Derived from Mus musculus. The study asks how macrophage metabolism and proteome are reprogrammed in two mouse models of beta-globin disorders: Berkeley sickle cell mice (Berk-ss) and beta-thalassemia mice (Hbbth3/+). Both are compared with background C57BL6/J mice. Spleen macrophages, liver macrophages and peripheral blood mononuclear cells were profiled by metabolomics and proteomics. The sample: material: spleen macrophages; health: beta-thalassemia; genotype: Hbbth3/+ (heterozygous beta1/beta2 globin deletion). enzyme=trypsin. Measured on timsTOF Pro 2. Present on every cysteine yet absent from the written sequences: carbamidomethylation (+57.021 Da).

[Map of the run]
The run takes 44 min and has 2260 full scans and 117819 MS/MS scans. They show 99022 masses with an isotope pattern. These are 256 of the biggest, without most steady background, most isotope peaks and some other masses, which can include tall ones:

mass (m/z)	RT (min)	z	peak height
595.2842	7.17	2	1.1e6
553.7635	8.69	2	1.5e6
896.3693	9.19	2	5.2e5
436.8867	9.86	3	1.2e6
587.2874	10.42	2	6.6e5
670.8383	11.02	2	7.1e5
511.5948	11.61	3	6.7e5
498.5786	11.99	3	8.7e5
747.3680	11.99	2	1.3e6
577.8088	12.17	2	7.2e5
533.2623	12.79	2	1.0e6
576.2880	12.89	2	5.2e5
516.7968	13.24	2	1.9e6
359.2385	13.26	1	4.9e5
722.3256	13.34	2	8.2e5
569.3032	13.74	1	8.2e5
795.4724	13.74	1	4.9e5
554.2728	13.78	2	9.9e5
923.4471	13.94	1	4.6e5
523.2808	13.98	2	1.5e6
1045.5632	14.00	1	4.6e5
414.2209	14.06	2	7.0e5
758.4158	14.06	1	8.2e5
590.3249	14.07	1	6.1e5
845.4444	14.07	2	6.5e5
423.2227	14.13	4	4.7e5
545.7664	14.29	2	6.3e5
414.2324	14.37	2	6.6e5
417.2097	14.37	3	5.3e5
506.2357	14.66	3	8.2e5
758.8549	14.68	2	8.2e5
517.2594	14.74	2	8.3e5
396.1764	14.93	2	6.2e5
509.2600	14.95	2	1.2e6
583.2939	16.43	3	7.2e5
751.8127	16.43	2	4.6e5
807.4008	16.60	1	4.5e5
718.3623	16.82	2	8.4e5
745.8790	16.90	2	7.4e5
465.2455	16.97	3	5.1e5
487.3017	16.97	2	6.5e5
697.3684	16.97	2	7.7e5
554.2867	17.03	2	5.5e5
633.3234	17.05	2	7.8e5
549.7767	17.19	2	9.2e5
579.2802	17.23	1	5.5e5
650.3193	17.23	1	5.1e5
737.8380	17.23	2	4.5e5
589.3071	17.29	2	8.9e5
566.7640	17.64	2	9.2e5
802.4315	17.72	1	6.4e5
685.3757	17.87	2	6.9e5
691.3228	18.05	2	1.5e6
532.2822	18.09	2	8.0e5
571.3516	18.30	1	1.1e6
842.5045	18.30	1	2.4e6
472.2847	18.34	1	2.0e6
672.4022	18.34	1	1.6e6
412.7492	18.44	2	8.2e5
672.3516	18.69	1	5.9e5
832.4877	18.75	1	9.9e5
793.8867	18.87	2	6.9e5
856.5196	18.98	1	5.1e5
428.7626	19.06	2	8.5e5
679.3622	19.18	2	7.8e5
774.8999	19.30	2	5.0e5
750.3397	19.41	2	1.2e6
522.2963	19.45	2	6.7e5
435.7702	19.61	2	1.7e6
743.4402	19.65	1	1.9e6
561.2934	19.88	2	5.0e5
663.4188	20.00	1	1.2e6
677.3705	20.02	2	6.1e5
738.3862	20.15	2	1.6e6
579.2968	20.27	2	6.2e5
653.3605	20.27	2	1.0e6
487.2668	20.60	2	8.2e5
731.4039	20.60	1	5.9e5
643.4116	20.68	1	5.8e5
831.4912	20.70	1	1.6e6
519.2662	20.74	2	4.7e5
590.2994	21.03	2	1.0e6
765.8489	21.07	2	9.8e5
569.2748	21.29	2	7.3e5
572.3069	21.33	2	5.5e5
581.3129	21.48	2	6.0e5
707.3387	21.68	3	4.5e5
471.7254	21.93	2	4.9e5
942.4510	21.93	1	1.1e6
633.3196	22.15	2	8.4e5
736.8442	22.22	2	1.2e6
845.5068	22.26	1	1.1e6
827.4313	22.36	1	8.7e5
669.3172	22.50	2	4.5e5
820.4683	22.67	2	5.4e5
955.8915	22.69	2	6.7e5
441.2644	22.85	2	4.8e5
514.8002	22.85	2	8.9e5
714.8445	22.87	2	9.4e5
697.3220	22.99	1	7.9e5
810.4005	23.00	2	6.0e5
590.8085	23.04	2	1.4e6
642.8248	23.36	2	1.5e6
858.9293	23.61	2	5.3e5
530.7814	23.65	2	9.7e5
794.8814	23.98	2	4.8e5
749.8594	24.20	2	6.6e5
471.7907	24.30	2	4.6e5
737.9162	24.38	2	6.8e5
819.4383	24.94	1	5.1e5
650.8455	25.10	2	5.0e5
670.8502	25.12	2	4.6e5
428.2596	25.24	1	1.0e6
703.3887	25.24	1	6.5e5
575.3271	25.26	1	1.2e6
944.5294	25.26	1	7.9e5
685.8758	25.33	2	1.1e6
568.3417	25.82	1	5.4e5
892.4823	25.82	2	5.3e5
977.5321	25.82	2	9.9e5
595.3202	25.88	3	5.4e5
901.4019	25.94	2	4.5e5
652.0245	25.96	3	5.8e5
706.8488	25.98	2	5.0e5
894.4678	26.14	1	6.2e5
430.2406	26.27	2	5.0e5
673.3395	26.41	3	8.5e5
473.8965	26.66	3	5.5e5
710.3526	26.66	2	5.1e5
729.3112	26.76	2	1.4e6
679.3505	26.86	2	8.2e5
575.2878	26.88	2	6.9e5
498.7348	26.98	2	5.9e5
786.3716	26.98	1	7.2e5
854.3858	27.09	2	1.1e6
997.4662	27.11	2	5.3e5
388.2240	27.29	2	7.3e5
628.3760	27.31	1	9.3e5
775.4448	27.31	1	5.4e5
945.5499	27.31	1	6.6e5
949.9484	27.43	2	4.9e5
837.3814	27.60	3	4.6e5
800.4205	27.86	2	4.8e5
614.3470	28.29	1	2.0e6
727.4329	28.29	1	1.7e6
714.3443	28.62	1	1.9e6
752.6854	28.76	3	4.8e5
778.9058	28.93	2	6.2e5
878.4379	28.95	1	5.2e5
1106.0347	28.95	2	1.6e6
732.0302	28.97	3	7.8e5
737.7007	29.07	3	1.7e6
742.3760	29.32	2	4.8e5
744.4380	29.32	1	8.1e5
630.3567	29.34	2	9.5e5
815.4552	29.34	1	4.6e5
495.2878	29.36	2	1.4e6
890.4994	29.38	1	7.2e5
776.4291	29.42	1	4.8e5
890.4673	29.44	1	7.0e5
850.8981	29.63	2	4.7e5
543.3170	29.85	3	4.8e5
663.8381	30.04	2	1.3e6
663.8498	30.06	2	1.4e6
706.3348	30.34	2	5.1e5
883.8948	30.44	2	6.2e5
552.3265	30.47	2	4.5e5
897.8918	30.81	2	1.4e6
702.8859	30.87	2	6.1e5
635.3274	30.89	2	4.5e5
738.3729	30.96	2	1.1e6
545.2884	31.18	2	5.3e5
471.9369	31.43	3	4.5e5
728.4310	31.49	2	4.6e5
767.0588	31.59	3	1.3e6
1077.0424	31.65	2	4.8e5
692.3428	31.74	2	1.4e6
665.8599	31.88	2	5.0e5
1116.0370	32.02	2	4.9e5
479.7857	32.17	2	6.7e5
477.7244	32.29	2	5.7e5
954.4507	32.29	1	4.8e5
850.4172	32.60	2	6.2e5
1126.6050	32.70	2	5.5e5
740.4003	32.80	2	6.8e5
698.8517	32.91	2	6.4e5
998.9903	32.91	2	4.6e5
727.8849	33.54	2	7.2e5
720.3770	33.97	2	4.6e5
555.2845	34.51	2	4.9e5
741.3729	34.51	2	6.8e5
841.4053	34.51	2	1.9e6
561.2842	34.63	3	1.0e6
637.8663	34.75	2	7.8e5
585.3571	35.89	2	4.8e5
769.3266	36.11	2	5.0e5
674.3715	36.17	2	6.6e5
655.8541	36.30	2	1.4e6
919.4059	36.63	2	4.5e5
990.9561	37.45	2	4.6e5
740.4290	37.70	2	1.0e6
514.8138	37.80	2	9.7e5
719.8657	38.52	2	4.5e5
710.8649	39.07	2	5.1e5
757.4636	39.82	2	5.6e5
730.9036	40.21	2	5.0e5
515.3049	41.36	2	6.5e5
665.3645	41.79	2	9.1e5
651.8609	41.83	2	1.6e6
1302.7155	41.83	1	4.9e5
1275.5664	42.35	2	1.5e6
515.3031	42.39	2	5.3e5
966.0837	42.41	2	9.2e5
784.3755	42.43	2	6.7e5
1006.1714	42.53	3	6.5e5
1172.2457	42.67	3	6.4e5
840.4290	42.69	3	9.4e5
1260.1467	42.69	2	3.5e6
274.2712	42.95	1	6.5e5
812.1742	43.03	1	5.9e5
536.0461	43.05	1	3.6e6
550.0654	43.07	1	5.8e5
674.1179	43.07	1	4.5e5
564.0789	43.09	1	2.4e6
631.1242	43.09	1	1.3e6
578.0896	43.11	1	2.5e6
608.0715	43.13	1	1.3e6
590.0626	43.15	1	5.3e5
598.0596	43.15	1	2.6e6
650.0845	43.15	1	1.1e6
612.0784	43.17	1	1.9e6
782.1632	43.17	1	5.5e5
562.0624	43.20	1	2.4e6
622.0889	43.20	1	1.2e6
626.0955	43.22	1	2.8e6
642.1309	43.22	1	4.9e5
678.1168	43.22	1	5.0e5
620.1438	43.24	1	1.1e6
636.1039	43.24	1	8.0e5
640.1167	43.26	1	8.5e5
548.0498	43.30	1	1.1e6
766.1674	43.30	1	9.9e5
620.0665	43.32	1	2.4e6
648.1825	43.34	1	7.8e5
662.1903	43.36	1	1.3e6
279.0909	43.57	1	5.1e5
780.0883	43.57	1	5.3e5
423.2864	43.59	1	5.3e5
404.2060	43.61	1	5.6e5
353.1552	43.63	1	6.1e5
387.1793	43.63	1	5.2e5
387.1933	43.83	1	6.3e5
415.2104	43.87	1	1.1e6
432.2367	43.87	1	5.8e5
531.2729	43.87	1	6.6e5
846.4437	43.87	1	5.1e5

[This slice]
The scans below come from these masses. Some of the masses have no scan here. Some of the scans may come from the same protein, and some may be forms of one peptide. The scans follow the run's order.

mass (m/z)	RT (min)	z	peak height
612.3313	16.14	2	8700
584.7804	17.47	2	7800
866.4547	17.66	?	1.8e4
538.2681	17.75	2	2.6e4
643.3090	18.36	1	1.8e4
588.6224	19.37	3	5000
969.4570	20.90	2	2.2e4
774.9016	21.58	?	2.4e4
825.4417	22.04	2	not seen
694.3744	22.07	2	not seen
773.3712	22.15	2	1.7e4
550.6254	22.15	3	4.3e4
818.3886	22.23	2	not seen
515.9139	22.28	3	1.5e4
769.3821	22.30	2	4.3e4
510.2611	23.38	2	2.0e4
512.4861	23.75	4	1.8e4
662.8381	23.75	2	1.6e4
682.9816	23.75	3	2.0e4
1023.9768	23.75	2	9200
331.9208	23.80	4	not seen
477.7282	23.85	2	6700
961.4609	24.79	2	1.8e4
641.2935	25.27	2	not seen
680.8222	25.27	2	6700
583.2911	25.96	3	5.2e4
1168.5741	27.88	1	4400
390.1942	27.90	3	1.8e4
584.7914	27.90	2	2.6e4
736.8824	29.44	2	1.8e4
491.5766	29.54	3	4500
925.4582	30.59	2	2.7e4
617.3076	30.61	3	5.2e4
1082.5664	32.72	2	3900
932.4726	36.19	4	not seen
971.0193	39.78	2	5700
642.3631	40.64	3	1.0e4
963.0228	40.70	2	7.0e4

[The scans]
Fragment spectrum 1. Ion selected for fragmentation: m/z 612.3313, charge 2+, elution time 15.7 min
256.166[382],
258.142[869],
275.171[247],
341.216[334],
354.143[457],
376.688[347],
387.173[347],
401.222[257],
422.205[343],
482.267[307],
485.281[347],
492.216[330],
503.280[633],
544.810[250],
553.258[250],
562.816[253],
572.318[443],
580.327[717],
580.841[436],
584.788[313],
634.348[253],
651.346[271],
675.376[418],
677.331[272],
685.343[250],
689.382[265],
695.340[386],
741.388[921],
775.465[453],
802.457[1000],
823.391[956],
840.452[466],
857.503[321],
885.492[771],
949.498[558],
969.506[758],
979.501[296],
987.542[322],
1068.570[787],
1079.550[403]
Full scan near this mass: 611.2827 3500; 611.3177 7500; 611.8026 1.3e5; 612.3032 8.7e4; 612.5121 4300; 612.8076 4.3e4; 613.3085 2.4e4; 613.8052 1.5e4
Explained peaks:
mz,ion
275.171,y2+
422.205,y3+
485.281,b4+
689.382,b6+
802.457,b7+
949.498,b8+
258.142,y2-NH3+
885.492,b8-CH4SO+
Likeliest peptide: RTQVFGLM(ox)QK - 0.90
From: Integrin alpha-M (Itgam, P05555)

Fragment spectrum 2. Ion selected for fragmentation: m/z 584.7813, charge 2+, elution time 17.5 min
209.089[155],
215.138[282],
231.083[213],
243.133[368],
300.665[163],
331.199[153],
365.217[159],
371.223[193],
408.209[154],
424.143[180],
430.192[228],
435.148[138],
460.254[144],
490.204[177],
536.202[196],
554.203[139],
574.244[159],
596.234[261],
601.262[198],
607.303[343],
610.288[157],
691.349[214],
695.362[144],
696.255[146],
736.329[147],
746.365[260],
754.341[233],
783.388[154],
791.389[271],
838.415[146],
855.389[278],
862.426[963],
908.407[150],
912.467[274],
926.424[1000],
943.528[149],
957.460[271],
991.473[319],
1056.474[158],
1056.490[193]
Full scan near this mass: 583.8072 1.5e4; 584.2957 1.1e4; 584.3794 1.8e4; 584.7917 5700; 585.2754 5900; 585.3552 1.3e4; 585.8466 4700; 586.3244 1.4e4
Explained peaks:
mz,ion
331.199,y3+
607.303,y5+
754.341,y6+
855.389,y7+
926.424,y8+
243.133,b2+
460.254,y4-H2O+
736.329,y6-H2O+
791.389,y7-CH4SO+
862.426,y8-CH4SO+
908.407,y8-H2O+
991.473,y9-CH4SO+
215.138,a2+
Likeliest peptide: LEATM(ox)EFSPK - 0.99
From: Integrin alpha-M (Itgam, P05555)

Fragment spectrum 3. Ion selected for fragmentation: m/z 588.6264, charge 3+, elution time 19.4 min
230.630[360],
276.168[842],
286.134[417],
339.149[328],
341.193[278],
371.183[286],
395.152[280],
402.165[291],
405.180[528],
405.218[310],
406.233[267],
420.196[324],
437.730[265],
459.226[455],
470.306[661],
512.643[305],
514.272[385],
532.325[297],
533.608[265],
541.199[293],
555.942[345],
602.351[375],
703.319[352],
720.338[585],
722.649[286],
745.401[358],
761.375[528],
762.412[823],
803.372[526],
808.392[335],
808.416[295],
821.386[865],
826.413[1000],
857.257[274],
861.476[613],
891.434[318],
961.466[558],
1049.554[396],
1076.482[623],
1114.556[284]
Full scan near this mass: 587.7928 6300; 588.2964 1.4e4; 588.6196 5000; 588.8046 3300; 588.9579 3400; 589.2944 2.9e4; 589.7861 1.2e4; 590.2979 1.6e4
Explained peaks:
mz,ion
826.413,y6+
405.180,b3+
420.196,b7++
532.325,y4-H2O+
762.412,y6-CH4SO+
808.392,y6-H2O+
720.338,b6-H2O+
821.386,b7-H2O+
Likeliest peptide: M(ox)KEFVSTVM(ox)EQFKK - 0.60
From: Integrin alpha-M (Itgam, P05555), if the peptide is right
Probably co-isolated: VDAECMPVVR/2 at m/z 588.28, with y4+ 470.306, y6+ 761.375, y8+ 961.466, y9+ 1076.482

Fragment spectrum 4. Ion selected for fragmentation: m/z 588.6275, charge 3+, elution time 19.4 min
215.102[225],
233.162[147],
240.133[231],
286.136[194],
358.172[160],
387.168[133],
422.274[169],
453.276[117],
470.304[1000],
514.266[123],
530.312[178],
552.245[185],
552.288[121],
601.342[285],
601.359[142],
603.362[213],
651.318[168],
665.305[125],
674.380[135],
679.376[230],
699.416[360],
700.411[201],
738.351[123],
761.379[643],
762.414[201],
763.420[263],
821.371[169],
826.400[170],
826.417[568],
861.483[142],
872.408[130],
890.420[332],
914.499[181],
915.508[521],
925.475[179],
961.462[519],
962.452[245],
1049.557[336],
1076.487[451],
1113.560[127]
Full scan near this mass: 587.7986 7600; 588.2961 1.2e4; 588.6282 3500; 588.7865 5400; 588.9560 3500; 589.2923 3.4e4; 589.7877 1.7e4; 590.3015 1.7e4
Explained peaks:
mz,ion
422.274,y3+
679.376,y5+
826.417,y6+
925.475,y7+
1113.560,y9+
552.245,b4+
651.318,b5+
738.351,b6+
762.414,y6-CH4SO+
861.483,y7-CH4SO+
1049.557,y9-CH4SO+
387.168,b3-H2O+
821.371,b7-H2O+
Likeliest peptide: M(ox)KEFVSTVM(ox)EQFKK - 0.99
From: Integrin alpha-M (Itgam, P05555)
Probably co-isolated: VDAECMPVVR/2 at m/z 588.28, with b2+ 215.102, y6+ 761.379, y7+ 890.420, y8+ 961.462, y9+ 1076.487

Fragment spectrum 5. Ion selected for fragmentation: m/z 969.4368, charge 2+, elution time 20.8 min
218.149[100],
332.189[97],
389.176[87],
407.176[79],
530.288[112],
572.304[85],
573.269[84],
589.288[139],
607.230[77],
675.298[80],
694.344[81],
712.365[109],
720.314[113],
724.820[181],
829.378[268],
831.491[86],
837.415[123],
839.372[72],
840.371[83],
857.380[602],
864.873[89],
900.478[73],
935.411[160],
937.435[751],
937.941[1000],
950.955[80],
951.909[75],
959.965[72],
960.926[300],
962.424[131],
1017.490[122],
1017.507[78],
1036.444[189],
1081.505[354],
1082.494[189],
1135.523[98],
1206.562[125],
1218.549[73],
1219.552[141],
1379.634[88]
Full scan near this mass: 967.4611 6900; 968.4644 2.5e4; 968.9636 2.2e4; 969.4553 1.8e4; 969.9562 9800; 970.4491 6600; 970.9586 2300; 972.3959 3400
Explained peaks:
mz,ion
218.149,y2+
332.189,y3+
589.288,y5+
837.415,y7+
1081.505,y9+
1218.549,y10+
724.820,y12++
720.314,b6+
857.380,b7+
675.298,b11++
1017.490,y9-CH4SO+
573.269,b5-H2O+
839.372,b7-H2O+
829.378,a7+
937.435,prec-CH4SO++
960.926,prec-NH3++
937.941,prec-CH4SO++ isotope
Likeliest peptide: FNLDTEHPM(ox)TFQENAK - 0.80 or FNLDTEHP(ox)MTFQENAK - 0.05
From: Integrin alpha-M (Itgam, P05555)

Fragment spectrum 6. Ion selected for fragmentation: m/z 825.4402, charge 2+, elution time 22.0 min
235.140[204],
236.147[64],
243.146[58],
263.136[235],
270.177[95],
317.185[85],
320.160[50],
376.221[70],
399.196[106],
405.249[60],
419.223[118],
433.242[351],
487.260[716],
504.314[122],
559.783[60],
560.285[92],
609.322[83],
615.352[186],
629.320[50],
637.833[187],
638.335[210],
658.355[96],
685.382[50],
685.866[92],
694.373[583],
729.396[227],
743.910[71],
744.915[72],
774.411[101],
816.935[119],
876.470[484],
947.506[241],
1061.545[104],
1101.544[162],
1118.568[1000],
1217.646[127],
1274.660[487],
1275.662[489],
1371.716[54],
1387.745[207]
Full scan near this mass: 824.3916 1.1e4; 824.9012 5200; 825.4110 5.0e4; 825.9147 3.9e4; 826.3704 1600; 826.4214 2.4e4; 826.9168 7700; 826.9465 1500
Explained peaks:
mz,ion
487.260,y4+
615.352,y5+
729.396,y6+
876.470,y7+
947.506,y8+
1061.545,y9+
1118.568,y10+
559.783,y10++
1217.646,y11+
609.322,y11++
1274.660,y12+
637.833,y12++
1387.745,y13+
694.373,y13++
743.910,y14++
263.136,b2+
376.221,b3+
433.242,b4+
774.411,b8+
1101.544,y10-NH3+
629.320,y12-NH3++
1371.716,b13-NH3+
685.866,b13-H2O++
235.140,a2+
405.249,a4+
816.935,prec-NH3++
243.146,internal NK
638.335,y12++ isotope
1275.662,y12+ isotope
Likeliest peptide: YVIGVGNAFNKPQSR - 0.99
From: Integrin alpha-M (Itgam, P05555)

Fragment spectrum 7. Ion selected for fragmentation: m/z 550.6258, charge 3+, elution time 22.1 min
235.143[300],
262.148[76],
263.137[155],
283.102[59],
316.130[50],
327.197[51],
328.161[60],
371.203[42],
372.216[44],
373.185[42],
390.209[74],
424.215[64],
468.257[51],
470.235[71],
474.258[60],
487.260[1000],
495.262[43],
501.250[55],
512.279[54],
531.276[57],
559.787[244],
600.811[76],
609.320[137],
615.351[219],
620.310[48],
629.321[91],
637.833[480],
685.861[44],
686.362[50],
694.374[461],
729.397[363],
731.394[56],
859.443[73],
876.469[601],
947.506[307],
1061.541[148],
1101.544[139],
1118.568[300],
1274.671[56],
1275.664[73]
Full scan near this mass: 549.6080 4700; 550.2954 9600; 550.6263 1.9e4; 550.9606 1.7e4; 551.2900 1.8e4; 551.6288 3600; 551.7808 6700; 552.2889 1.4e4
The same neutral mass as scan 6, at another charge and at about the same time. Recurring here: that scan's y8+, y9+, y10+, y10++, y11++, y12+, y12++ and y13++.
Explained peaks:
mz,ion
262.148,y2+
390.209,y3+
487.260,y4+
615.351,y5+
729.397,y6+
876.469,y7+
947.506,y8+
474.258,y8++
1061.541,y9+
531.276,y9++
1118.568,y10+
559.787,y10++
609.320,y11++
1274.671,y12+
637.833,y12++
694.374,y13++
263.137,b2+
373.185,y3-NH3+
470.235,y4-NH3+
859.443,y7-NH3+
1101.544,y10-NH3+
600.811,y11-NH3++
629.321,y12-NH3++
685.861,b13-H2O++
235.143,a2+
328.161,internal GVGN
468.257,internal NKPQ
686.362,b13-H2O++ isotope
1275.664,y12+ isotope
Likeliest peptide: YVIGVGNAFNKPQSR - 0.99
From: Integrin alpha-M (Itgam, P05555)

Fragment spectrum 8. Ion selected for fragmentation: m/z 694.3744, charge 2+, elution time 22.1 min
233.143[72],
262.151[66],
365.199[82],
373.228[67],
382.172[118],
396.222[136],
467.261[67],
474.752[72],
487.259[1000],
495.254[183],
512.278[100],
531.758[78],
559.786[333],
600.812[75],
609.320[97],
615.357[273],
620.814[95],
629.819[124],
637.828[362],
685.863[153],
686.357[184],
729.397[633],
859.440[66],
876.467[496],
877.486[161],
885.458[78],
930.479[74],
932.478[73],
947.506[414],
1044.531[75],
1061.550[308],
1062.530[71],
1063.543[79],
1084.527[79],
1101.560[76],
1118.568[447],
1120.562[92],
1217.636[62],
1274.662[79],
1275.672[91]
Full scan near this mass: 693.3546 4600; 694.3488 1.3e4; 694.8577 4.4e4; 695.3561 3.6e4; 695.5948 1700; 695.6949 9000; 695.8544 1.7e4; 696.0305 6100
Compared with scan 7, this peptide measures about 262.12 Da lighter. The peaks in common include that scan's y7+, y8+, y9+, y10+, y10++, y11++, y12+ and y12++.
Explained peaks:
mz,ion
262.151,y2+
487.259,y4+
615.357,y5+
729.397,y6+
365.199,y6++
876.467,y7+
947.506,y8+
1061.550,y9+
1118.568,y10+
559.786,y10++
1217.636,y11+
609.320,y11++
1274.662,y12+
637.828,y12++
512.278,b6+
859.440,y7-NH3+
930.479,y8-NH3+
1044.531,y9-NH3+
1101.560,y10-NH3+
600.812,y11-NH3++
495.254,b6-NH3+
685.863,prec-NH3++
1275.672,y12+ isotope
Likeliest peptide: IGVGNAFNKPQSR - 0.99
From: Integrin alpha-M (Itgam, P05555)

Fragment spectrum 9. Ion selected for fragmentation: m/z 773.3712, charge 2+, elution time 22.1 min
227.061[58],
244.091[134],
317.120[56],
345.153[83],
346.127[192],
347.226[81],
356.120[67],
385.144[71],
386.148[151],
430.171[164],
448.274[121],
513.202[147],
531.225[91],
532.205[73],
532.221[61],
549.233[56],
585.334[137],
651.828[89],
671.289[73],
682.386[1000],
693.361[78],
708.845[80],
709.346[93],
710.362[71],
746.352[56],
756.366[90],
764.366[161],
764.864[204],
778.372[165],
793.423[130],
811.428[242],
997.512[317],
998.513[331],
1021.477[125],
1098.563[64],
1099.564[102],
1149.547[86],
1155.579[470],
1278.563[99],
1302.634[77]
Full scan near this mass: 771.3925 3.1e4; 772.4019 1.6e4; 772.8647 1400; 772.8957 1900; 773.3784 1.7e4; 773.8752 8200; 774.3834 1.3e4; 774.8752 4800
Explained peaks:
mz,ion
347.226,y3+
448.274,y4+
585.334,y5+
682.386,y6+
811.428,y7+
997.512,y8+
1098.563,y9+
1155.579,y10+
1302.634,y11+
651.828,y11++
708.845,y12++
244.091,b2+
549.233,b5+
793.423,y7-H2O+
430.171,b4-H2O+
531.225,b5-H2O+
532.205,b5-NH3+
764.366,prec-H2O++
764.864,prec-NH3++
345.153,internal GTW
709.346,y12++ isotope
998.513,y8+ isotope
Likeliest peptide: ENFGTWEPHTSIK - 0.99
From: Integrin alpha-M (Itgam, P05555)

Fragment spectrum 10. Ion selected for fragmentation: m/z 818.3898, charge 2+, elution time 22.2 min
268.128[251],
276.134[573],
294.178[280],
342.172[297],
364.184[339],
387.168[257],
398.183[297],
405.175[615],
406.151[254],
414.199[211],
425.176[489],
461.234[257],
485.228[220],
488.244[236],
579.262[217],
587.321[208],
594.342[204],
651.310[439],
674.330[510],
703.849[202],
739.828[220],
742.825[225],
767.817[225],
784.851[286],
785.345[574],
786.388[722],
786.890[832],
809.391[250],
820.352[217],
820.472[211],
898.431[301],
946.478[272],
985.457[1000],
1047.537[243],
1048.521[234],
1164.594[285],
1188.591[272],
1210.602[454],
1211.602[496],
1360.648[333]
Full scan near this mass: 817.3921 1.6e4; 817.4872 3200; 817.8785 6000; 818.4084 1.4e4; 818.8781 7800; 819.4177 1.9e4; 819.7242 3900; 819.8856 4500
Compared with scan 4, the neutral mass is about 128.10 Da lighter. Recurring here: scan 4's b5+. Moved by the same mass: scan 4's y3+ to 294.178 (y2+ here), y9+ to 985.457 (y8+ here).
Explained peaks:
mz,ion
294.178,y2+
898.431,y7+
985.457,y8+
276.134,b2+
405.175,b3+
651.310,b5+
387.168,b3-H2O+
488.244,b4-CH4SO+
786.388,prec-CH4SO++
786.890,prec-CH4SO++ isotope
Likeliest peptide: M(ox)KEFVSTVM(ox)EQFK - 0.90
From: Integrin alpha-M (Itgam, P05555)

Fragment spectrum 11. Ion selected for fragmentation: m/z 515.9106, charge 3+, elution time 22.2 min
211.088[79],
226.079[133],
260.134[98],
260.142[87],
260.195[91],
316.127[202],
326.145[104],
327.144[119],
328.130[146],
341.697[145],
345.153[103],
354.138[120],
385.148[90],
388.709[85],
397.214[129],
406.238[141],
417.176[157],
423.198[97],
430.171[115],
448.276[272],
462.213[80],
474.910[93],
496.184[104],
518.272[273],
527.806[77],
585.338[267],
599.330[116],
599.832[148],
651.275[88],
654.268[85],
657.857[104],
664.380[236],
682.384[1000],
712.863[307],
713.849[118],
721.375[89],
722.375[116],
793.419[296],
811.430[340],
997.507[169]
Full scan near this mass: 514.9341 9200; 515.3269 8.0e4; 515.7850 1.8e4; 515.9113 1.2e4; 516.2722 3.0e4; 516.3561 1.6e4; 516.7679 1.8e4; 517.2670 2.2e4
The same neutral mass as scan 9, in a different charge state and at about the same time. Shared peaks include scan 9's y4+, y5+, y6+, y7+ and y8+.
Explained peaks:
mz,ion
260.195,y2+
448.276,y4+
585.338,y5+
682.384,y6+
341.697,y6++
811.430,y7+
997.507,y8+
664.380,y6-H2O+
793.419,y7-H2O+
397.214,y7-H2O++
226.079,b2-H2O+
430.171,b4-H2O+
316.127,internal WE
326.145,internal HTS
327.144,internal GTW-H2O
345.153,internal GTW
417.176,internal TWE
423.198,internal PHTS
Likeliest peptide: ENFGTWEPHTSIK - 0.99
From: Integrin alpha-M (Itgam, P05555)

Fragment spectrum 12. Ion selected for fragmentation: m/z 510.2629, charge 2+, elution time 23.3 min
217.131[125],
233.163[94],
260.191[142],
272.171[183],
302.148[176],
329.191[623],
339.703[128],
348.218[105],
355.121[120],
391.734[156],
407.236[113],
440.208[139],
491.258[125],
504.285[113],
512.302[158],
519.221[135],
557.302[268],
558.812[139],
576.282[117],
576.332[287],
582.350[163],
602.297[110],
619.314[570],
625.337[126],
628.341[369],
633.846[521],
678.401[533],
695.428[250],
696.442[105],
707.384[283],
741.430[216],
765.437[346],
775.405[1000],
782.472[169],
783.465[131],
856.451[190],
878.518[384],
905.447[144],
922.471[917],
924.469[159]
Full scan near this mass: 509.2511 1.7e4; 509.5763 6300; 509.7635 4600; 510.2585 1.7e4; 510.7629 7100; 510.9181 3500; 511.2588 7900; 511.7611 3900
Explained peaks:
mz,ion
329.191,y3+
557.302,y5+
628.341,y6+
741.430,y7+
856.451,y8+
Likeliest peptide: YDLALDPGR - 0.99
From: a variant or close relative of Integrin alpha-M (Itgam, P05555)

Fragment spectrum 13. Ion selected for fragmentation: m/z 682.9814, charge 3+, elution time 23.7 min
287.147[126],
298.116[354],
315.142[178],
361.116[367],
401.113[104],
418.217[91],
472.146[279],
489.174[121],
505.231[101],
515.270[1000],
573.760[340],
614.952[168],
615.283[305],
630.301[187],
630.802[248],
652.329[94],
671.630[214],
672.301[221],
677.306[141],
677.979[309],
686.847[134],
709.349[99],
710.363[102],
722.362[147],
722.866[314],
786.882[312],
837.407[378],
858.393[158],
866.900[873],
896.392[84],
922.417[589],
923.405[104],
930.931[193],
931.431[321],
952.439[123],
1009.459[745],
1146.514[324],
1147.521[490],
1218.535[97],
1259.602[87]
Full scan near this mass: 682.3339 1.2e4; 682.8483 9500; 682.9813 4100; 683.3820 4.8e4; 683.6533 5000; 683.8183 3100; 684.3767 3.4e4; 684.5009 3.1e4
Explained peaks:
mz,ion
418.217,y3+
515.270,y4+
652.329,y5+
709.349,y6+
837.407,y7+
952.439,y8+
1009.459,y9+
505.231,y9++
1146.514,y10+
573.760,y10++
1259.602,y11+
630.301,y11++
686.847,y12++
722.362,y13++
786.882,y14++
866.900,y15++
930.931,y16++
315.142,b2+
858.393,y15-NH3++
922.417,y16-NH3++
298.116,b2-NH3+
287.147,a2+
677.306,prec-NH3+++
361.116,internal CEA
489.174,internal QCEA
630.802,y11++ isotope
931.431,y16++ isotope
Likeliest peptide: WQCEALLHGDQGHPWGR - 0.99
From: Integrin alpha-M (Itgam, P05555)

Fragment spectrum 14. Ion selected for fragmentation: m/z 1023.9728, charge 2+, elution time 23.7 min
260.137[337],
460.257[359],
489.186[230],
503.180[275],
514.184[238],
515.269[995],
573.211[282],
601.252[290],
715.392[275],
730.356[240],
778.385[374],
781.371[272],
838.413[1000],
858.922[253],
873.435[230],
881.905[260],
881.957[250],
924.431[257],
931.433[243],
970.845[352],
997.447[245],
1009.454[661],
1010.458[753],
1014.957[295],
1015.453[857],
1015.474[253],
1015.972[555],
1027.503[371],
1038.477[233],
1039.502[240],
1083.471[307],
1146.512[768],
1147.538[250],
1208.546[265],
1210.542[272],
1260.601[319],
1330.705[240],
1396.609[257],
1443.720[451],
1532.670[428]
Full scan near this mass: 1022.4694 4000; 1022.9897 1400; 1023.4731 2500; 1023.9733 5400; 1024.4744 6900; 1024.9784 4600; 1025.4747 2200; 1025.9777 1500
The same neutral mass as scan 13, in a different charge state and at about the same time. Recurring here: scan 13's y4+, y9+ and y10+.
Explained peaks:
mz,ion
515.269,y4+
1009.454,y9+
1146.512,y10+
1443.720,y13+
1038.477,b8+
1532.670,b13+
1014.957,prec-H2O++
1015.453,prec-NH3++
1010.458,y9+ isotope
Likeliest peptide: WQCEALLHGDQGHPWGR - 0.90
From: Integrin alpha-M (Itgam, P05555)

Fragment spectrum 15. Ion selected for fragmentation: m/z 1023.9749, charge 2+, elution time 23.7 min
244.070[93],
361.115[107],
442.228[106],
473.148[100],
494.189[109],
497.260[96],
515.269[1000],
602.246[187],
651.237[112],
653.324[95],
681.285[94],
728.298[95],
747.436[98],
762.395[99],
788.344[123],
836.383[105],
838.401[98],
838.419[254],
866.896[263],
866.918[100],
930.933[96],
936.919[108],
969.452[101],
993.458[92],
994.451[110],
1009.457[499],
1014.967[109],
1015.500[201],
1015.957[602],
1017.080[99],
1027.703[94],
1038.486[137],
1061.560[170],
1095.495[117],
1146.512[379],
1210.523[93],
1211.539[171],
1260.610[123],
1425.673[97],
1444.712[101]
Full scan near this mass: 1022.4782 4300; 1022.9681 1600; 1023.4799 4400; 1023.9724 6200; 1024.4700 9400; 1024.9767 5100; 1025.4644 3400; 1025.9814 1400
Same precursor as scan 14 and at about the same time. The peaks in common include scan 14's b8+, y4+, y9+ and y10+.
Explained peaks:
mz,ion
515.269,y4+
1009.457,y9+
1146.512,y10+
866.896,y15++
930.933,y16++
788.344,b6+
1038.486,b8+
1095.495,b9+
1210.523,b10+
936.919,b16++
497.260,y4-H2O+
1014.967,prec-H2O++
361.115,internal CEA
Likeliest peptide: WQCEALLHGDQGHPWGR - 0.99
From: Integrin alpha-M (Itgam, P05555)

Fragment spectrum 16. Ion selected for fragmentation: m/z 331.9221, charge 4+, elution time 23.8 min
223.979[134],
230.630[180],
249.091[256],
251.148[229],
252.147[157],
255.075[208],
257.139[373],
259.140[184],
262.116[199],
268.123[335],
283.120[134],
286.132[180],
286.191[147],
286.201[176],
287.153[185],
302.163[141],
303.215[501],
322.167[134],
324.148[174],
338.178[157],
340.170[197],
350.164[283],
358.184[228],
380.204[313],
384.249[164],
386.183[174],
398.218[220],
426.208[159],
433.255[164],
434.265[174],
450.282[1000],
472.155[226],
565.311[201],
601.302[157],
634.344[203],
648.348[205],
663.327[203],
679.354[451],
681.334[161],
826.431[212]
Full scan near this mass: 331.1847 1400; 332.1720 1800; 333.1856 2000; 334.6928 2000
Explained peaks:
mz,ion
303.215,y2+
450.282,y3+
565.311,y4+
679.354,y5+
826.431,y6+
251.148,b2+
398.218,b3+
286.191,y2-NH3+
433.255,y3-NH3+
380.204,b3-H2O+
386.183,internal HFT
Likeliest peptide: IHFTFNDFKR - 0.99
From: Integrin alpha-M (Itgam, P05555)

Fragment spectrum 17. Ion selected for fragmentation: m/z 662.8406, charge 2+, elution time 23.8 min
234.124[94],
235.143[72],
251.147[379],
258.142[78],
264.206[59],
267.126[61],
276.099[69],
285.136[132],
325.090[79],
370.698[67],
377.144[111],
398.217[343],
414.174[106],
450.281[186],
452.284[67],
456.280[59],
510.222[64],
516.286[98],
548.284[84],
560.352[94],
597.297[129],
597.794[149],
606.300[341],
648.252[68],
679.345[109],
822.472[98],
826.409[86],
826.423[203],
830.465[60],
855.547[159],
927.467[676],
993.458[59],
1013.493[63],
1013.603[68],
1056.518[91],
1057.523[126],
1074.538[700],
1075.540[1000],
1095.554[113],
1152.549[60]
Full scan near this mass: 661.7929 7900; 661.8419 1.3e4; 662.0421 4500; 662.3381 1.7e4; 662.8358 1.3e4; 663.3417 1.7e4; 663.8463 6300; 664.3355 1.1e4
The same neutral mass as scan 16, at another charge and at about the same time. Recurring here: that scan's b2+, b3+, y3+, y5+ and y6+.
Explained peaks:
mz,ion
450.281,y3+
679.345,y5+
826.423,y6+
927.467,y7+
1074.538,y8+
606.300,y9++
251.147,b2+
398.217,b3+
548.284,y4-NH3+
1056.518,y8-H2O+
1057.523,y8-NH3+
597.297,y9-H2O++
597.794,y9-NH3++
285.136,internal HF
377.144,internal FND
Likeliest peptide: IHFTFNDFKR - 0.99
From: Integrin alpha-M (Itgam, P05555)

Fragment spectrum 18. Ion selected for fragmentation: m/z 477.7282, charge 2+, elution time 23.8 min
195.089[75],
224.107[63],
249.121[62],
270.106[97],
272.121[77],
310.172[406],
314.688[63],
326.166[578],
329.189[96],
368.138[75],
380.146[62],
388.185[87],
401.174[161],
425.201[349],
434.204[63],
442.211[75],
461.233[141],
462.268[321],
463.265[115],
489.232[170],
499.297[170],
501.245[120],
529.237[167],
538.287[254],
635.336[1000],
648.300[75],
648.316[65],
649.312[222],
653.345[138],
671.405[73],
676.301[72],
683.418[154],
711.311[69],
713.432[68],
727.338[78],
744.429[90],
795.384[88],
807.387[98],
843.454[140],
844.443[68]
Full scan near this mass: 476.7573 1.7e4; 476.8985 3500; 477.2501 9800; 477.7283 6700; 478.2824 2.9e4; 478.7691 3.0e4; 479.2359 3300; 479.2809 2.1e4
Explained peaks:
mz,ion
310.172,y2+
425.201,y3+
538.287,y4+
635.336,y5+
807.387,y7+
270.106,internal GDP
489.232,internal PLDY
Likeliest peptide: FGDPLDYK - 0.99
From: Integrin alpha-M (Itgam, P05555)

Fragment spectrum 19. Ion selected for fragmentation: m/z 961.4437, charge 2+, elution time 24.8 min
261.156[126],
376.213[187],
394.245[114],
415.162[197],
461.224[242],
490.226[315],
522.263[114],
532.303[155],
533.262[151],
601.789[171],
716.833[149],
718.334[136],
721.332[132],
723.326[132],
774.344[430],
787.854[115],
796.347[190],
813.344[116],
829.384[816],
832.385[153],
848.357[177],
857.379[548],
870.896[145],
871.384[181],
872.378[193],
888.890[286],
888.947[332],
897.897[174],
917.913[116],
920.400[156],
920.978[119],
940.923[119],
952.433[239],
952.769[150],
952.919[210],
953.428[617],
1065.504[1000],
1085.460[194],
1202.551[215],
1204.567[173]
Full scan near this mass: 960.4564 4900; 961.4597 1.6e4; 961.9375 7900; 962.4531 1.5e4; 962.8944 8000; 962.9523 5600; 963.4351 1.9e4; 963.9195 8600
Explained peaks:
mz,ion
1065.504,y9+
533.262,y9++
1202.551,y10+
601.789,y10++
716.833,y12++
774.344,y13++
490.226,b4+
857.379,b7+
1085.460,b9+
829.384,a7+
952.433,prec-H2O++
952.919,prec-NH3++
Likeliest peptide: FNLDTEHPMTFQENAK - 0.60
From: Integrin alpha-M (Itgam, P05555), if the peptide is right

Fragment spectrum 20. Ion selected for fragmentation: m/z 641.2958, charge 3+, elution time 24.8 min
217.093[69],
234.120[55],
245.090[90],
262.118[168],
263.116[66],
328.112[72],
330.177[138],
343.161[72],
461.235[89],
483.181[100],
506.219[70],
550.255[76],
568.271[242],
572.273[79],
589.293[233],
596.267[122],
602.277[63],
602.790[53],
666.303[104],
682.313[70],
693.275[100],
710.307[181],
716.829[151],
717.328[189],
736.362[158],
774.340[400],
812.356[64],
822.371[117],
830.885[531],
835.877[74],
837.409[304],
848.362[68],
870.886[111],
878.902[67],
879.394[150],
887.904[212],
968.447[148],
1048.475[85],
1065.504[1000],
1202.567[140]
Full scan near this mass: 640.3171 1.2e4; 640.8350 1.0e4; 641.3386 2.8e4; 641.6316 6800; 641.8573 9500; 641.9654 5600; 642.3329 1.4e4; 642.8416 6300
Explained peaks:
mz,ion
461.235,y4+
589.293,y5+
736.362,y6+
837.409,y7+
968.447,y8+
1065.504,y9+
1202.567,y10+
666.303,y11++
716.829,y12++
774.340,y13++
830.885,y14++
887.904,y15++
262.118,b2+
572.273,y5-NH3+
1048.475,y9-NH3+
822.371,y14-NH3++
878.902,y15-H2O++
245.090,b2-NH3+
234.120,a2+
343.161,internal NLD
483.181,internal DTEH
717.328,y12++ isotope
Likeliest peptide: FNLDTEHPMTFQENAK - 0.99
From: Integrin alpha-M (Itgam, P05555)

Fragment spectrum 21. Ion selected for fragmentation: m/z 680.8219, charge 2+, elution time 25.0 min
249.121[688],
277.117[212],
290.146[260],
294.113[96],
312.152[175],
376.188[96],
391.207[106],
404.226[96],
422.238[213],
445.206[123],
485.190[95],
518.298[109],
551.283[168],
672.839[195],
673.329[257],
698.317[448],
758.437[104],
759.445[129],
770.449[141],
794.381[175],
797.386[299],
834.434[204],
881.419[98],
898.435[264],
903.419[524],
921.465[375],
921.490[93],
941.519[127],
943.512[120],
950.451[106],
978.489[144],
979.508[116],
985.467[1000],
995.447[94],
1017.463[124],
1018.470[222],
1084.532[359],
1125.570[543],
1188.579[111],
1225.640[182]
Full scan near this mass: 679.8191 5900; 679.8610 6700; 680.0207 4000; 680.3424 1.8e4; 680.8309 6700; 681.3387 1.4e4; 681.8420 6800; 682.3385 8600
Explained peaks:
mz,ion
422.238,y3+
551.283,y4+
698.317,y5+
797.386,y6+
898.435,y7+
985.467,y8+
1084.532,y9+
277.117,b2+
376.188,b3+
404.226,y3-H2O+
834.434,y7-CH4SO+
921.465,y8-CH4SO+
445.206,b4-H2O+
249.121,a2+
Likeliest peptide: EFVSTVM(ox)EQFK - 0.99
From: Integrin alpha-M (Itgam, P05555)

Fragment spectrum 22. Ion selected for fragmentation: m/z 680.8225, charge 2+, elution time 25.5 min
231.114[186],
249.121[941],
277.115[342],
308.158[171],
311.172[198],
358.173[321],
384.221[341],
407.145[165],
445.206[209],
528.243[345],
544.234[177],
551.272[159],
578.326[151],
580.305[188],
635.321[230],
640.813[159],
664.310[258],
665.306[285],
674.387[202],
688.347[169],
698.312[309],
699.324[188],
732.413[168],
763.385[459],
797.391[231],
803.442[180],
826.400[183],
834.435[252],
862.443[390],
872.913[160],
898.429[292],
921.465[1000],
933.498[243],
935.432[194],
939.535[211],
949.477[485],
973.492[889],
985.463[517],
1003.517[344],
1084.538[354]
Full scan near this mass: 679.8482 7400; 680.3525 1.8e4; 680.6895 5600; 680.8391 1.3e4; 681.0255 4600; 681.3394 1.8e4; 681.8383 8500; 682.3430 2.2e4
Same precursor as scan 21 and at about the same time. The peaks in common include that scan's b2+, y4+, y5+, y6+, y7+, y8+ and y9+.
Explained peaks:
mz,ion
551.272,y4+
698.312,y5+
797.391,y6+
898.429,y7+
985.463,y8+
1084.538,y9+
277.115,b2+
834.435,y7-CH4SO+
921.465,y8-CH4SO+
358.173,b3-H2O+
445.206,b4-H2O+
249.121,a2+
Likeliest peptide: EFVSTVM(ox)EQFK - 0.99
From: Integrin alpha-M (Itgam, P05555)

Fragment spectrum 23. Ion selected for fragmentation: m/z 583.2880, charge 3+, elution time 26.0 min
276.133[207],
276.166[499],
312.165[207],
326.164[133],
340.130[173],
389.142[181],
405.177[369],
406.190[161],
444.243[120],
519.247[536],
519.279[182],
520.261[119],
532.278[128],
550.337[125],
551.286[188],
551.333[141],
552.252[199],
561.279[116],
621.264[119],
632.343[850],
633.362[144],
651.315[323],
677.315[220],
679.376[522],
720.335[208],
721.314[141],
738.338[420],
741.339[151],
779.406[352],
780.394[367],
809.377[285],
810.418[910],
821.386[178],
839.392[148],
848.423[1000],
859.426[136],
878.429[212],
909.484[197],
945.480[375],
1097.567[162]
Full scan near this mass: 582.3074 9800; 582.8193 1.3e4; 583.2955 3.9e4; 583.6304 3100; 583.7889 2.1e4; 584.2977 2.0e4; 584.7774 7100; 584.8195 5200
Relative to scan 4, the neutral mass is about 16.02 Da lighter. The peaks in common include scan 4's b4+, b5+, b6+ and y5+. Moved by the same mass: scan 4's y6+ to 810.418.
Explained peaks:
mz,ion
550.337,y4+
679.376,y5+
810.418,y6+
909.484,y7+
1097.567,y9+
276.133,b2+
405.177,b3+
552.252,b4+
651.315,b5+
326.164,b5++
738.338,b6+
839.392,b7+
720.335,b6-H2O+
721.314,b6-NH3+
821.386,b7-H2O+
Likeliest peptide: M(ox)KEFVSTVMEQFKK - 0.90
From: Integrin alpha-M (Itgam, P05555)

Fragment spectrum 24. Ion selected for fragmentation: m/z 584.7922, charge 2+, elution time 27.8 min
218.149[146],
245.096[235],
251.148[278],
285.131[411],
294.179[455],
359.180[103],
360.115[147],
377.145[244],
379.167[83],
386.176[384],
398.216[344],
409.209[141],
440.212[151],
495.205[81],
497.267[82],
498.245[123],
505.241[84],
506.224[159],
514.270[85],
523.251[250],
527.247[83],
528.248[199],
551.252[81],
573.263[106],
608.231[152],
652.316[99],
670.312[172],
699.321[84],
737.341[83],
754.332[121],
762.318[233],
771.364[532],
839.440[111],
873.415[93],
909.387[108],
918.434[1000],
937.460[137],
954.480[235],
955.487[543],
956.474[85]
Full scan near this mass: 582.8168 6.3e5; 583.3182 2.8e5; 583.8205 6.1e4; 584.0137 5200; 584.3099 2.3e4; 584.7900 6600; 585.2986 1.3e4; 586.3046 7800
Compared with scan 16, this peptide measures about 156.09 Da lighter. Recurring here: scan 16's b2+ and b3+. Shifted by that mass: scan 16's y5+ to 523.251 (y4+ here).
Explained peaks:
mz,ion
294.179,y2+
409.209,y3+
523.251,y4+
670.312,y5+
771.364,y6+
918.434,y7+
528.248,y8++
251.148,b2+
398.216,b3+
505.241,y4-H2O+
506.224,y4-NH3+
652.316,y5-H2O+
754.332,y6-NH3+
285.131,internal HF
377.145,internal FND
Likeliest peptide: IHFTFNDFK - 0.99
From: Integrin alpha-M (Itgam, P05555)

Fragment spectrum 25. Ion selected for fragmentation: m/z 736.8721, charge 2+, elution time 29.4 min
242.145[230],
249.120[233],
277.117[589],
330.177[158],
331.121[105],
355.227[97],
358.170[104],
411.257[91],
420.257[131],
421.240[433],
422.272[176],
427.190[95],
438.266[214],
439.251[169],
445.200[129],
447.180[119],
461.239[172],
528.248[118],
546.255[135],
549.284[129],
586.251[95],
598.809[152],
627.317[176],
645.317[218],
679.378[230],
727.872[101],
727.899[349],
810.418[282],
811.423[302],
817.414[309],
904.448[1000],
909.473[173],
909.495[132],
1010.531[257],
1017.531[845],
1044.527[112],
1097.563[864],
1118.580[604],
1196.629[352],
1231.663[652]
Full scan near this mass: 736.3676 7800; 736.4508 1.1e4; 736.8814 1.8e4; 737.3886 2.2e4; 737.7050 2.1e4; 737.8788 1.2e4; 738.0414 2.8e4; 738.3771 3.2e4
Relative to scan 22, this peptide measures about 112.10 Da heavier. Recurring here: that scan's b2+. Shifted by that mass: scan 22's y5+ to 810.418 (y6+ here), y6+ to 909.495 (y7+ here), y7+ to 1010.531 (y8+ here), y8+ to 1097.563 (y9+ here), y9+ to 1196.629 (y10+ here).
Explained peaks:
mz,ion
422.272,y3+
679.378,y5+
810.418,y6+
909.495,y7+
1010.531,y8+
1097.563,y9+
549.284,y9++
1196.629,y10+
277.117,b2+
358.170,b3-H2O+
445.200,b4-H2O+
546.255,b5-H2O+
645.317,b6-H2O+
249.120,a2+
727.872,prec-H2O++
Likeliest peptide: EFVSTVMEQFKK - 0.99
From: Integrin alpha-M (Itgam, P05555)
Probably co-isolated: QLLTLSNELSQAR/2 at m/z 736.90, with y7+ 817.414, y8+ 904.448, y9+ 1017.531, y10+ 1118.580, y11+ 1231.663

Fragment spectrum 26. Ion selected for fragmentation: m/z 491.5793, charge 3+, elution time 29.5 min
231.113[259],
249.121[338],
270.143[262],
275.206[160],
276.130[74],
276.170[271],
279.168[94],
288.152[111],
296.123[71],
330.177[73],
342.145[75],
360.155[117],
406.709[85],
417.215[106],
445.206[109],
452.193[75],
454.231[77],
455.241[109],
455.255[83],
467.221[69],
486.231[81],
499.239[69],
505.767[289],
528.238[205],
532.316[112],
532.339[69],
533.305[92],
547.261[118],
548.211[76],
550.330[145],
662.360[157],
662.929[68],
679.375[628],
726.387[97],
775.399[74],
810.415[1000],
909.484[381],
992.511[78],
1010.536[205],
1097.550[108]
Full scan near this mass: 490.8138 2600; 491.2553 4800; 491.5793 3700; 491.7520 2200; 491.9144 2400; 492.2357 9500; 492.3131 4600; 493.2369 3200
The same neutral mass as scan 25, at another charge and at about the same time. The peaks in common include that scan's y5+, y6+, y7+, y8+ and y9+.
Explained peaks:
mz,ion
275.206,y2+
550.330,y4+
679.375,y5+
810.415,y6+
909.484,y7+
455.241,y7++
1010.536,y8+
505.767,y8++
1097.550,y9+
533.305,y4-NH3+
992.511,y8-H2O+
445.206,b4-H2O+
249.121,a2+
231.113,internal VM
270.143,internal VST-H2O
276.130,internal QF
276.170,internal FK
288.152,internal VST
342.145,internal VME-H2O
360.155,internal VME
Likeliest peptide: EFVSTVMEQFKK - 0.90
From: Integrin alpha-M (Itgam, P05555)

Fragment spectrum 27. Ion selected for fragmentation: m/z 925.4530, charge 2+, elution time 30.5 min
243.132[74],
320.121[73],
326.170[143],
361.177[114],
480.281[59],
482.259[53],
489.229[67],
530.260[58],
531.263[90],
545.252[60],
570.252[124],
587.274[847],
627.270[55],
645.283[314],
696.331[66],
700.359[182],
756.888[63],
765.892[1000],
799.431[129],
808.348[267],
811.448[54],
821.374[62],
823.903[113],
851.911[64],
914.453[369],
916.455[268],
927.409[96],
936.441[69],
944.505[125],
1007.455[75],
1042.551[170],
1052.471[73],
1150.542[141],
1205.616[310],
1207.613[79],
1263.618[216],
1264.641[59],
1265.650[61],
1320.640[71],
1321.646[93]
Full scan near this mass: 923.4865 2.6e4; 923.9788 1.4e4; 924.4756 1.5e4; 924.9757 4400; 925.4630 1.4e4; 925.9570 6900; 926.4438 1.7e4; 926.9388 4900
Explained peaks:
mz,ion
361.177,y3+
587.274,y5+
700.359,y6+
799.431,y7+
914.453,y8+
1042.551,y9+
1205.616,y10+
1320.640,y11+
765.892,y13++
851.911,y15++
320.121,b3+
530.260,b5+
645.283,b6+
808.348,b7+
936.441,b8+
1150.542,b10+
1263.618,b11+
570.252,y5-NH3+
756.888,y13-H2O++
627.270,b6-H2O+
916.455,prec-H2O++
326.170,internal DPL
489.229,internal PLDY
1321.646,y11+ isotope
Likeliest peptide: FGDPLDYKDVIPEADR - 0.99
From: Integrin alpha-M (Itgam, P05555)

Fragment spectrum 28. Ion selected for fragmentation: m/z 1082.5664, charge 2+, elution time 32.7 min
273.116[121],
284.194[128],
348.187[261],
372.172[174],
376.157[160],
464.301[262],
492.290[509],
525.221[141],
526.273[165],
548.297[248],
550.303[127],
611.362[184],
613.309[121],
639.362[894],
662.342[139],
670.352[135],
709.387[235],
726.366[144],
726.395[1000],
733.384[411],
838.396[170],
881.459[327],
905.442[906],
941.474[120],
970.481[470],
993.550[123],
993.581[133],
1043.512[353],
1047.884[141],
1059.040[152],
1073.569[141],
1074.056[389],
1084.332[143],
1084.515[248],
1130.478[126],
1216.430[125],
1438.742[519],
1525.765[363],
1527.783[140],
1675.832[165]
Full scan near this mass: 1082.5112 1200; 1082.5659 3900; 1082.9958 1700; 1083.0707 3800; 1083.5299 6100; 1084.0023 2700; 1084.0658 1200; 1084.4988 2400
Explained peaks:
mz,ion
348.187,y4+
548.297,y6+
733.384,y8+
1043.512,y10+
1438.742,y14+
1525.765,y15+
905.442,y17++
284.194,b3+
492.290,b5+
639.362,b6+
726.395,b7+
993.550,b10+
662.342,y13-H2O++
464.301,a5+
611.362,a6+
1073.569,prec-H2O++
1074.056,prec-NH3++
273.116,internal GQS
Likeliest peptide: IIGAHFSPGLQYFGQSLSGGK - 0.99
From: Integrin alpha-M (Itgam, P05555)

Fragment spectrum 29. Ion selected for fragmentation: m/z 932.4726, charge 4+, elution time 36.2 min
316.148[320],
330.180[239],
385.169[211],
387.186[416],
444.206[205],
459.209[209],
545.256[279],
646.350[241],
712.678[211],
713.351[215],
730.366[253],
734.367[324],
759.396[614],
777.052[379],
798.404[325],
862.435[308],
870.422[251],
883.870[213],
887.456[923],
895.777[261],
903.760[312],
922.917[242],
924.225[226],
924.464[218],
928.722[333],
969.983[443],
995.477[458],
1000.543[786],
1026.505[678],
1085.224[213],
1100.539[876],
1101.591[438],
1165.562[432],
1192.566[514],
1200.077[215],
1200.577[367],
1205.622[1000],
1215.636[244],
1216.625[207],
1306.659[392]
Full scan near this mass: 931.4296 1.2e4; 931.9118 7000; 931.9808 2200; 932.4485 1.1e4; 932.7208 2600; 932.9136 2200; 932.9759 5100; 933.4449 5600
Explained peaks:
mz,ion
759.396,y6+
887.456,y7+
1000.543,y8+
1101.591,y9+
1215.636,y10+
459.209,b4+
730.366,b7+
798.404,b15++
862.435,b16++
1026.505,b19++
1200.077,b22++
387.186,y3-NH3+
870.422,y7-NH3+
1200.577,b22++ isotope
Likeliest peptide: ELDTIASKPAGEHVFQVDNFEALNTIQNQLQEK - 0.90
From: Integrin alpha-M (Itgam, P05555)

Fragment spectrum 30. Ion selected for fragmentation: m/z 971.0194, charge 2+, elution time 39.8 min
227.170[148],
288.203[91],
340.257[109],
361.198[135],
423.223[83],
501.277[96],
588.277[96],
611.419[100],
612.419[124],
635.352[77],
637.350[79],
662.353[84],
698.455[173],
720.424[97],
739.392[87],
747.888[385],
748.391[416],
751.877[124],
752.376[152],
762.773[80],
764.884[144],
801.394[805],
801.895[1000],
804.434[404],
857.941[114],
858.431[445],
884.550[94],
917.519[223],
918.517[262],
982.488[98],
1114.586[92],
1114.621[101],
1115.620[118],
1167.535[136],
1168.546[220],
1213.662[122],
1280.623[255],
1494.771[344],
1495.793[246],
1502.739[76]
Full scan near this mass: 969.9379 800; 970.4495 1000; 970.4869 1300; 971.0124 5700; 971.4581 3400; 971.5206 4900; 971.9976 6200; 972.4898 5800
Explained peaks:
mz,ion
288.203,y2+
611.419,y5+
698.455,y6+
884.550,y8+
1114.621,y10+
1213.662,y11+
801.394,y14++
857.941,y15++
340.257,b3+
801.895,y14++ isotope
1115.620,y10+ isotope
Likeliest peptide: LILP(ox)DCVDDSVSPIILR - 0.75
From: Integrin alpha-M (Itgam, P05555), if the peptide is right

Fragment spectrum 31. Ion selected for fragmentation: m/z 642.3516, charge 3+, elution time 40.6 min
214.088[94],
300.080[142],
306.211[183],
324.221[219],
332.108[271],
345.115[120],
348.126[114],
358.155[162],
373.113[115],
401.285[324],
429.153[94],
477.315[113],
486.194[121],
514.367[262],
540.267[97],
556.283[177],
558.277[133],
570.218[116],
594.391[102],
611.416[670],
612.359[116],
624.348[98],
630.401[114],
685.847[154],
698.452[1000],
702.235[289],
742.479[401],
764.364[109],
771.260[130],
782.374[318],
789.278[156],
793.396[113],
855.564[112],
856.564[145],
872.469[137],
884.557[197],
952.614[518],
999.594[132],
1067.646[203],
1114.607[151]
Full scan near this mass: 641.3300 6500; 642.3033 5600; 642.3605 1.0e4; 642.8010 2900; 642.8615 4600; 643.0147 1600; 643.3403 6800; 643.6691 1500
Explained peaks:
mz,ion
401.285,y3+
514.367,y4+
611.416,y5+
306.211,y5++
698.452,y6+
884.557,y8+
999.594,y9+
1114.607,y10+
793.396,y14++
594.391,y5-NH3+
373.113,internal PDC
702.235,internal PDCVDD
Likeliest peptide: LILPDCVDDSVSPIILR - 0.99
From: Integrin alpha-M (Itgam, P05555)
Probably co-isolated: TDDPLLQLLQK/2 at m/z 642.36, with b3+ 332.108, y6+ 742.479, y7+ 855.564, y8+ 952.614, y9+ 1067.646

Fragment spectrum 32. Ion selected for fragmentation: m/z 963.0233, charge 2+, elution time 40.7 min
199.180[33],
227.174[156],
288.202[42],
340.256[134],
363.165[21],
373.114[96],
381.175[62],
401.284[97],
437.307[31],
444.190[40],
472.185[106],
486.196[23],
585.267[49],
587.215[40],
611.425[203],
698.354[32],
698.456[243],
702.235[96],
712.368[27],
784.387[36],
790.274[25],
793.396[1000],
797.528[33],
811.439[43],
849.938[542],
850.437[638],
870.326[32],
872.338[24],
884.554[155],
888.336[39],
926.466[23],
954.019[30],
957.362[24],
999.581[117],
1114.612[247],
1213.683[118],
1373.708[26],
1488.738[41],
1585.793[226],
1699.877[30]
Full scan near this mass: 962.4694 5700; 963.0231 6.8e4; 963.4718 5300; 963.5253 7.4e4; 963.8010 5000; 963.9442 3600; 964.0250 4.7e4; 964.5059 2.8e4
The same neutral mass as scan 31, at another charge and at about the same time. Recurring here: that scan's y3+, y5+, y6+, y8+, y9+, y10+ and y14++.
Explained peaks:
mz,ion
288.202,y2+
401.284,y3+
611.425,y5+
698.456,y6+
797.528,y7+
884.554,y8+
999.581,y9+
1114.612,y10+
1213.683,y11+
1373.708,y12+
1488.738,y13+
1585.793,y14+
793.396,y14++
849.938,y15++
227.174,b2+
340.256,b3+
437.307,b4+
712.368,b6+
811.439,b7+
926.466,b8+
784.387,y14-H2O++
199.180,a2+
954.019,prec-H2O++
373.114,internal PDC
472.185,internal PDCV
587.215,internal PDCVD
702.235,internal PDCVDD
850.437,y15++ isotope
Likeliest peptide: LILPDCVDDSVSPIILR - 0.99
From: Integrin alpha-M (Itgam, P05555)

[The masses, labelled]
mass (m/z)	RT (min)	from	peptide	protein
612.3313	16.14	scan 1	RTQVFGLM(ox)QK	Itgam
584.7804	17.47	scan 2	LEATM(ox)EFSPK	Itgam
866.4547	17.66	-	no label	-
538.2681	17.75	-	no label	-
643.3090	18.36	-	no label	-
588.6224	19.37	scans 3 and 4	M(ox)KEFVSTVM(ox)EQFKK	Itgam
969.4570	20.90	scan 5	FNLDTEHPM(ox)TFQENAK (site uncertain)	Itgam
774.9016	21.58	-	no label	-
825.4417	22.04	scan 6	YVIGVGNAFNKPQSR	Itgam
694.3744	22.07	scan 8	IGVGNAFNKPQSR	Itgam
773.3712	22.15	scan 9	ENFGTWEPHTSIK	Itgam
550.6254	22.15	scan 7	YVIGVGNAFNKPQSR	Itgam
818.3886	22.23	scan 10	M(ox)KEFVSTVM(ox)EQFK	Itgam
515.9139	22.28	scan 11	ENFGTWEPHTSIK	Itgam
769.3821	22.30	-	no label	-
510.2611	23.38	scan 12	YDLALDPGR	a variant or close relative of Itgam
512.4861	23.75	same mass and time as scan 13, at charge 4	WQCEALLHGDQGHPWGR	Itgam
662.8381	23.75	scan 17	IHFTFNDFKR	Itgam
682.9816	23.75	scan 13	WQCEALLHGDQGHPWGR	Itgam
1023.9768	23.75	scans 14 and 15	WQCEALLHGDQGHPWGR	Itgam
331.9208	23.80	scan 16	IHFTFNDFKR	Itgam
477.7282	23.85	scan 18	FGDPLDYK	Itgam
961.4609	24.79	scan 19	FNLDTEHPMTFQENAK (uncertain)	Itgam, if the peptide is right
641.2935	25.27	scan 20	FNLDTEHPMTFQENAK	Itgam
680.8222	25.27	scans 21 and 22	EFVSTVM(ox)EQFK	Itgam
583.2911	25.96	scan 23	M(ox)KEFVSTVMEQFKK	Itgam
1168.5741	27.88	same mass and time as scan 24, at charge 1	IHFTFNDFK	Itgam
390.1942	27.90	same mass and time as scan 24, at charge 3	IHFTFNDFK	Itgam
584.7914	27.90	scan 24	IHFTFNDFK	Itgam
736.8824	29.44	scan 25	EFVSTVMEQFKK	Itgam
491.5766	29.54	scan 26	EFVSTVMEQFKK	Itgam
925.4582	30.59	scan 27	FGDPLDYKDVIPEADR	Itgam
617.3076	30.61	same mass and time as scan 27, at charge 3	FGDPLDYKDVIPEADR	Itgam
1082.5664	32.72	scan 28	IIGAHFSPGLQYFGQSLSGGK	Itgam
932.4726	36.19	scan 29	ELDTIASKPAGEHVFQVDNFEALNTIQNQLQEK	Itgam
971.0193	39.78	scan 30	LILP(ox)DCVDDSVSPIILR (uncertain)	Itgam, if the peptide is right
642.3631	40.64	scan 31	LILPDCVDDSVSPIILR	Itgam
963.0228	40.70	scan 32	LILPDCVDDSVSPIILR	Itgam

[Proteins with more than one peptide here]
- Scans 1, 2, 4, 5, 6, 7, 8, 9, 10, 11, 12, 13, 14, 15, 16, 17, 18, 20, 21, 22, 23, 24, 25, 26, 27, 28, 29, 31 and 32: 19 peptides of Integrin alpha-M (Itgam, P05555) or of its close relatives. Scans 3, 19 and 30 may belong here too.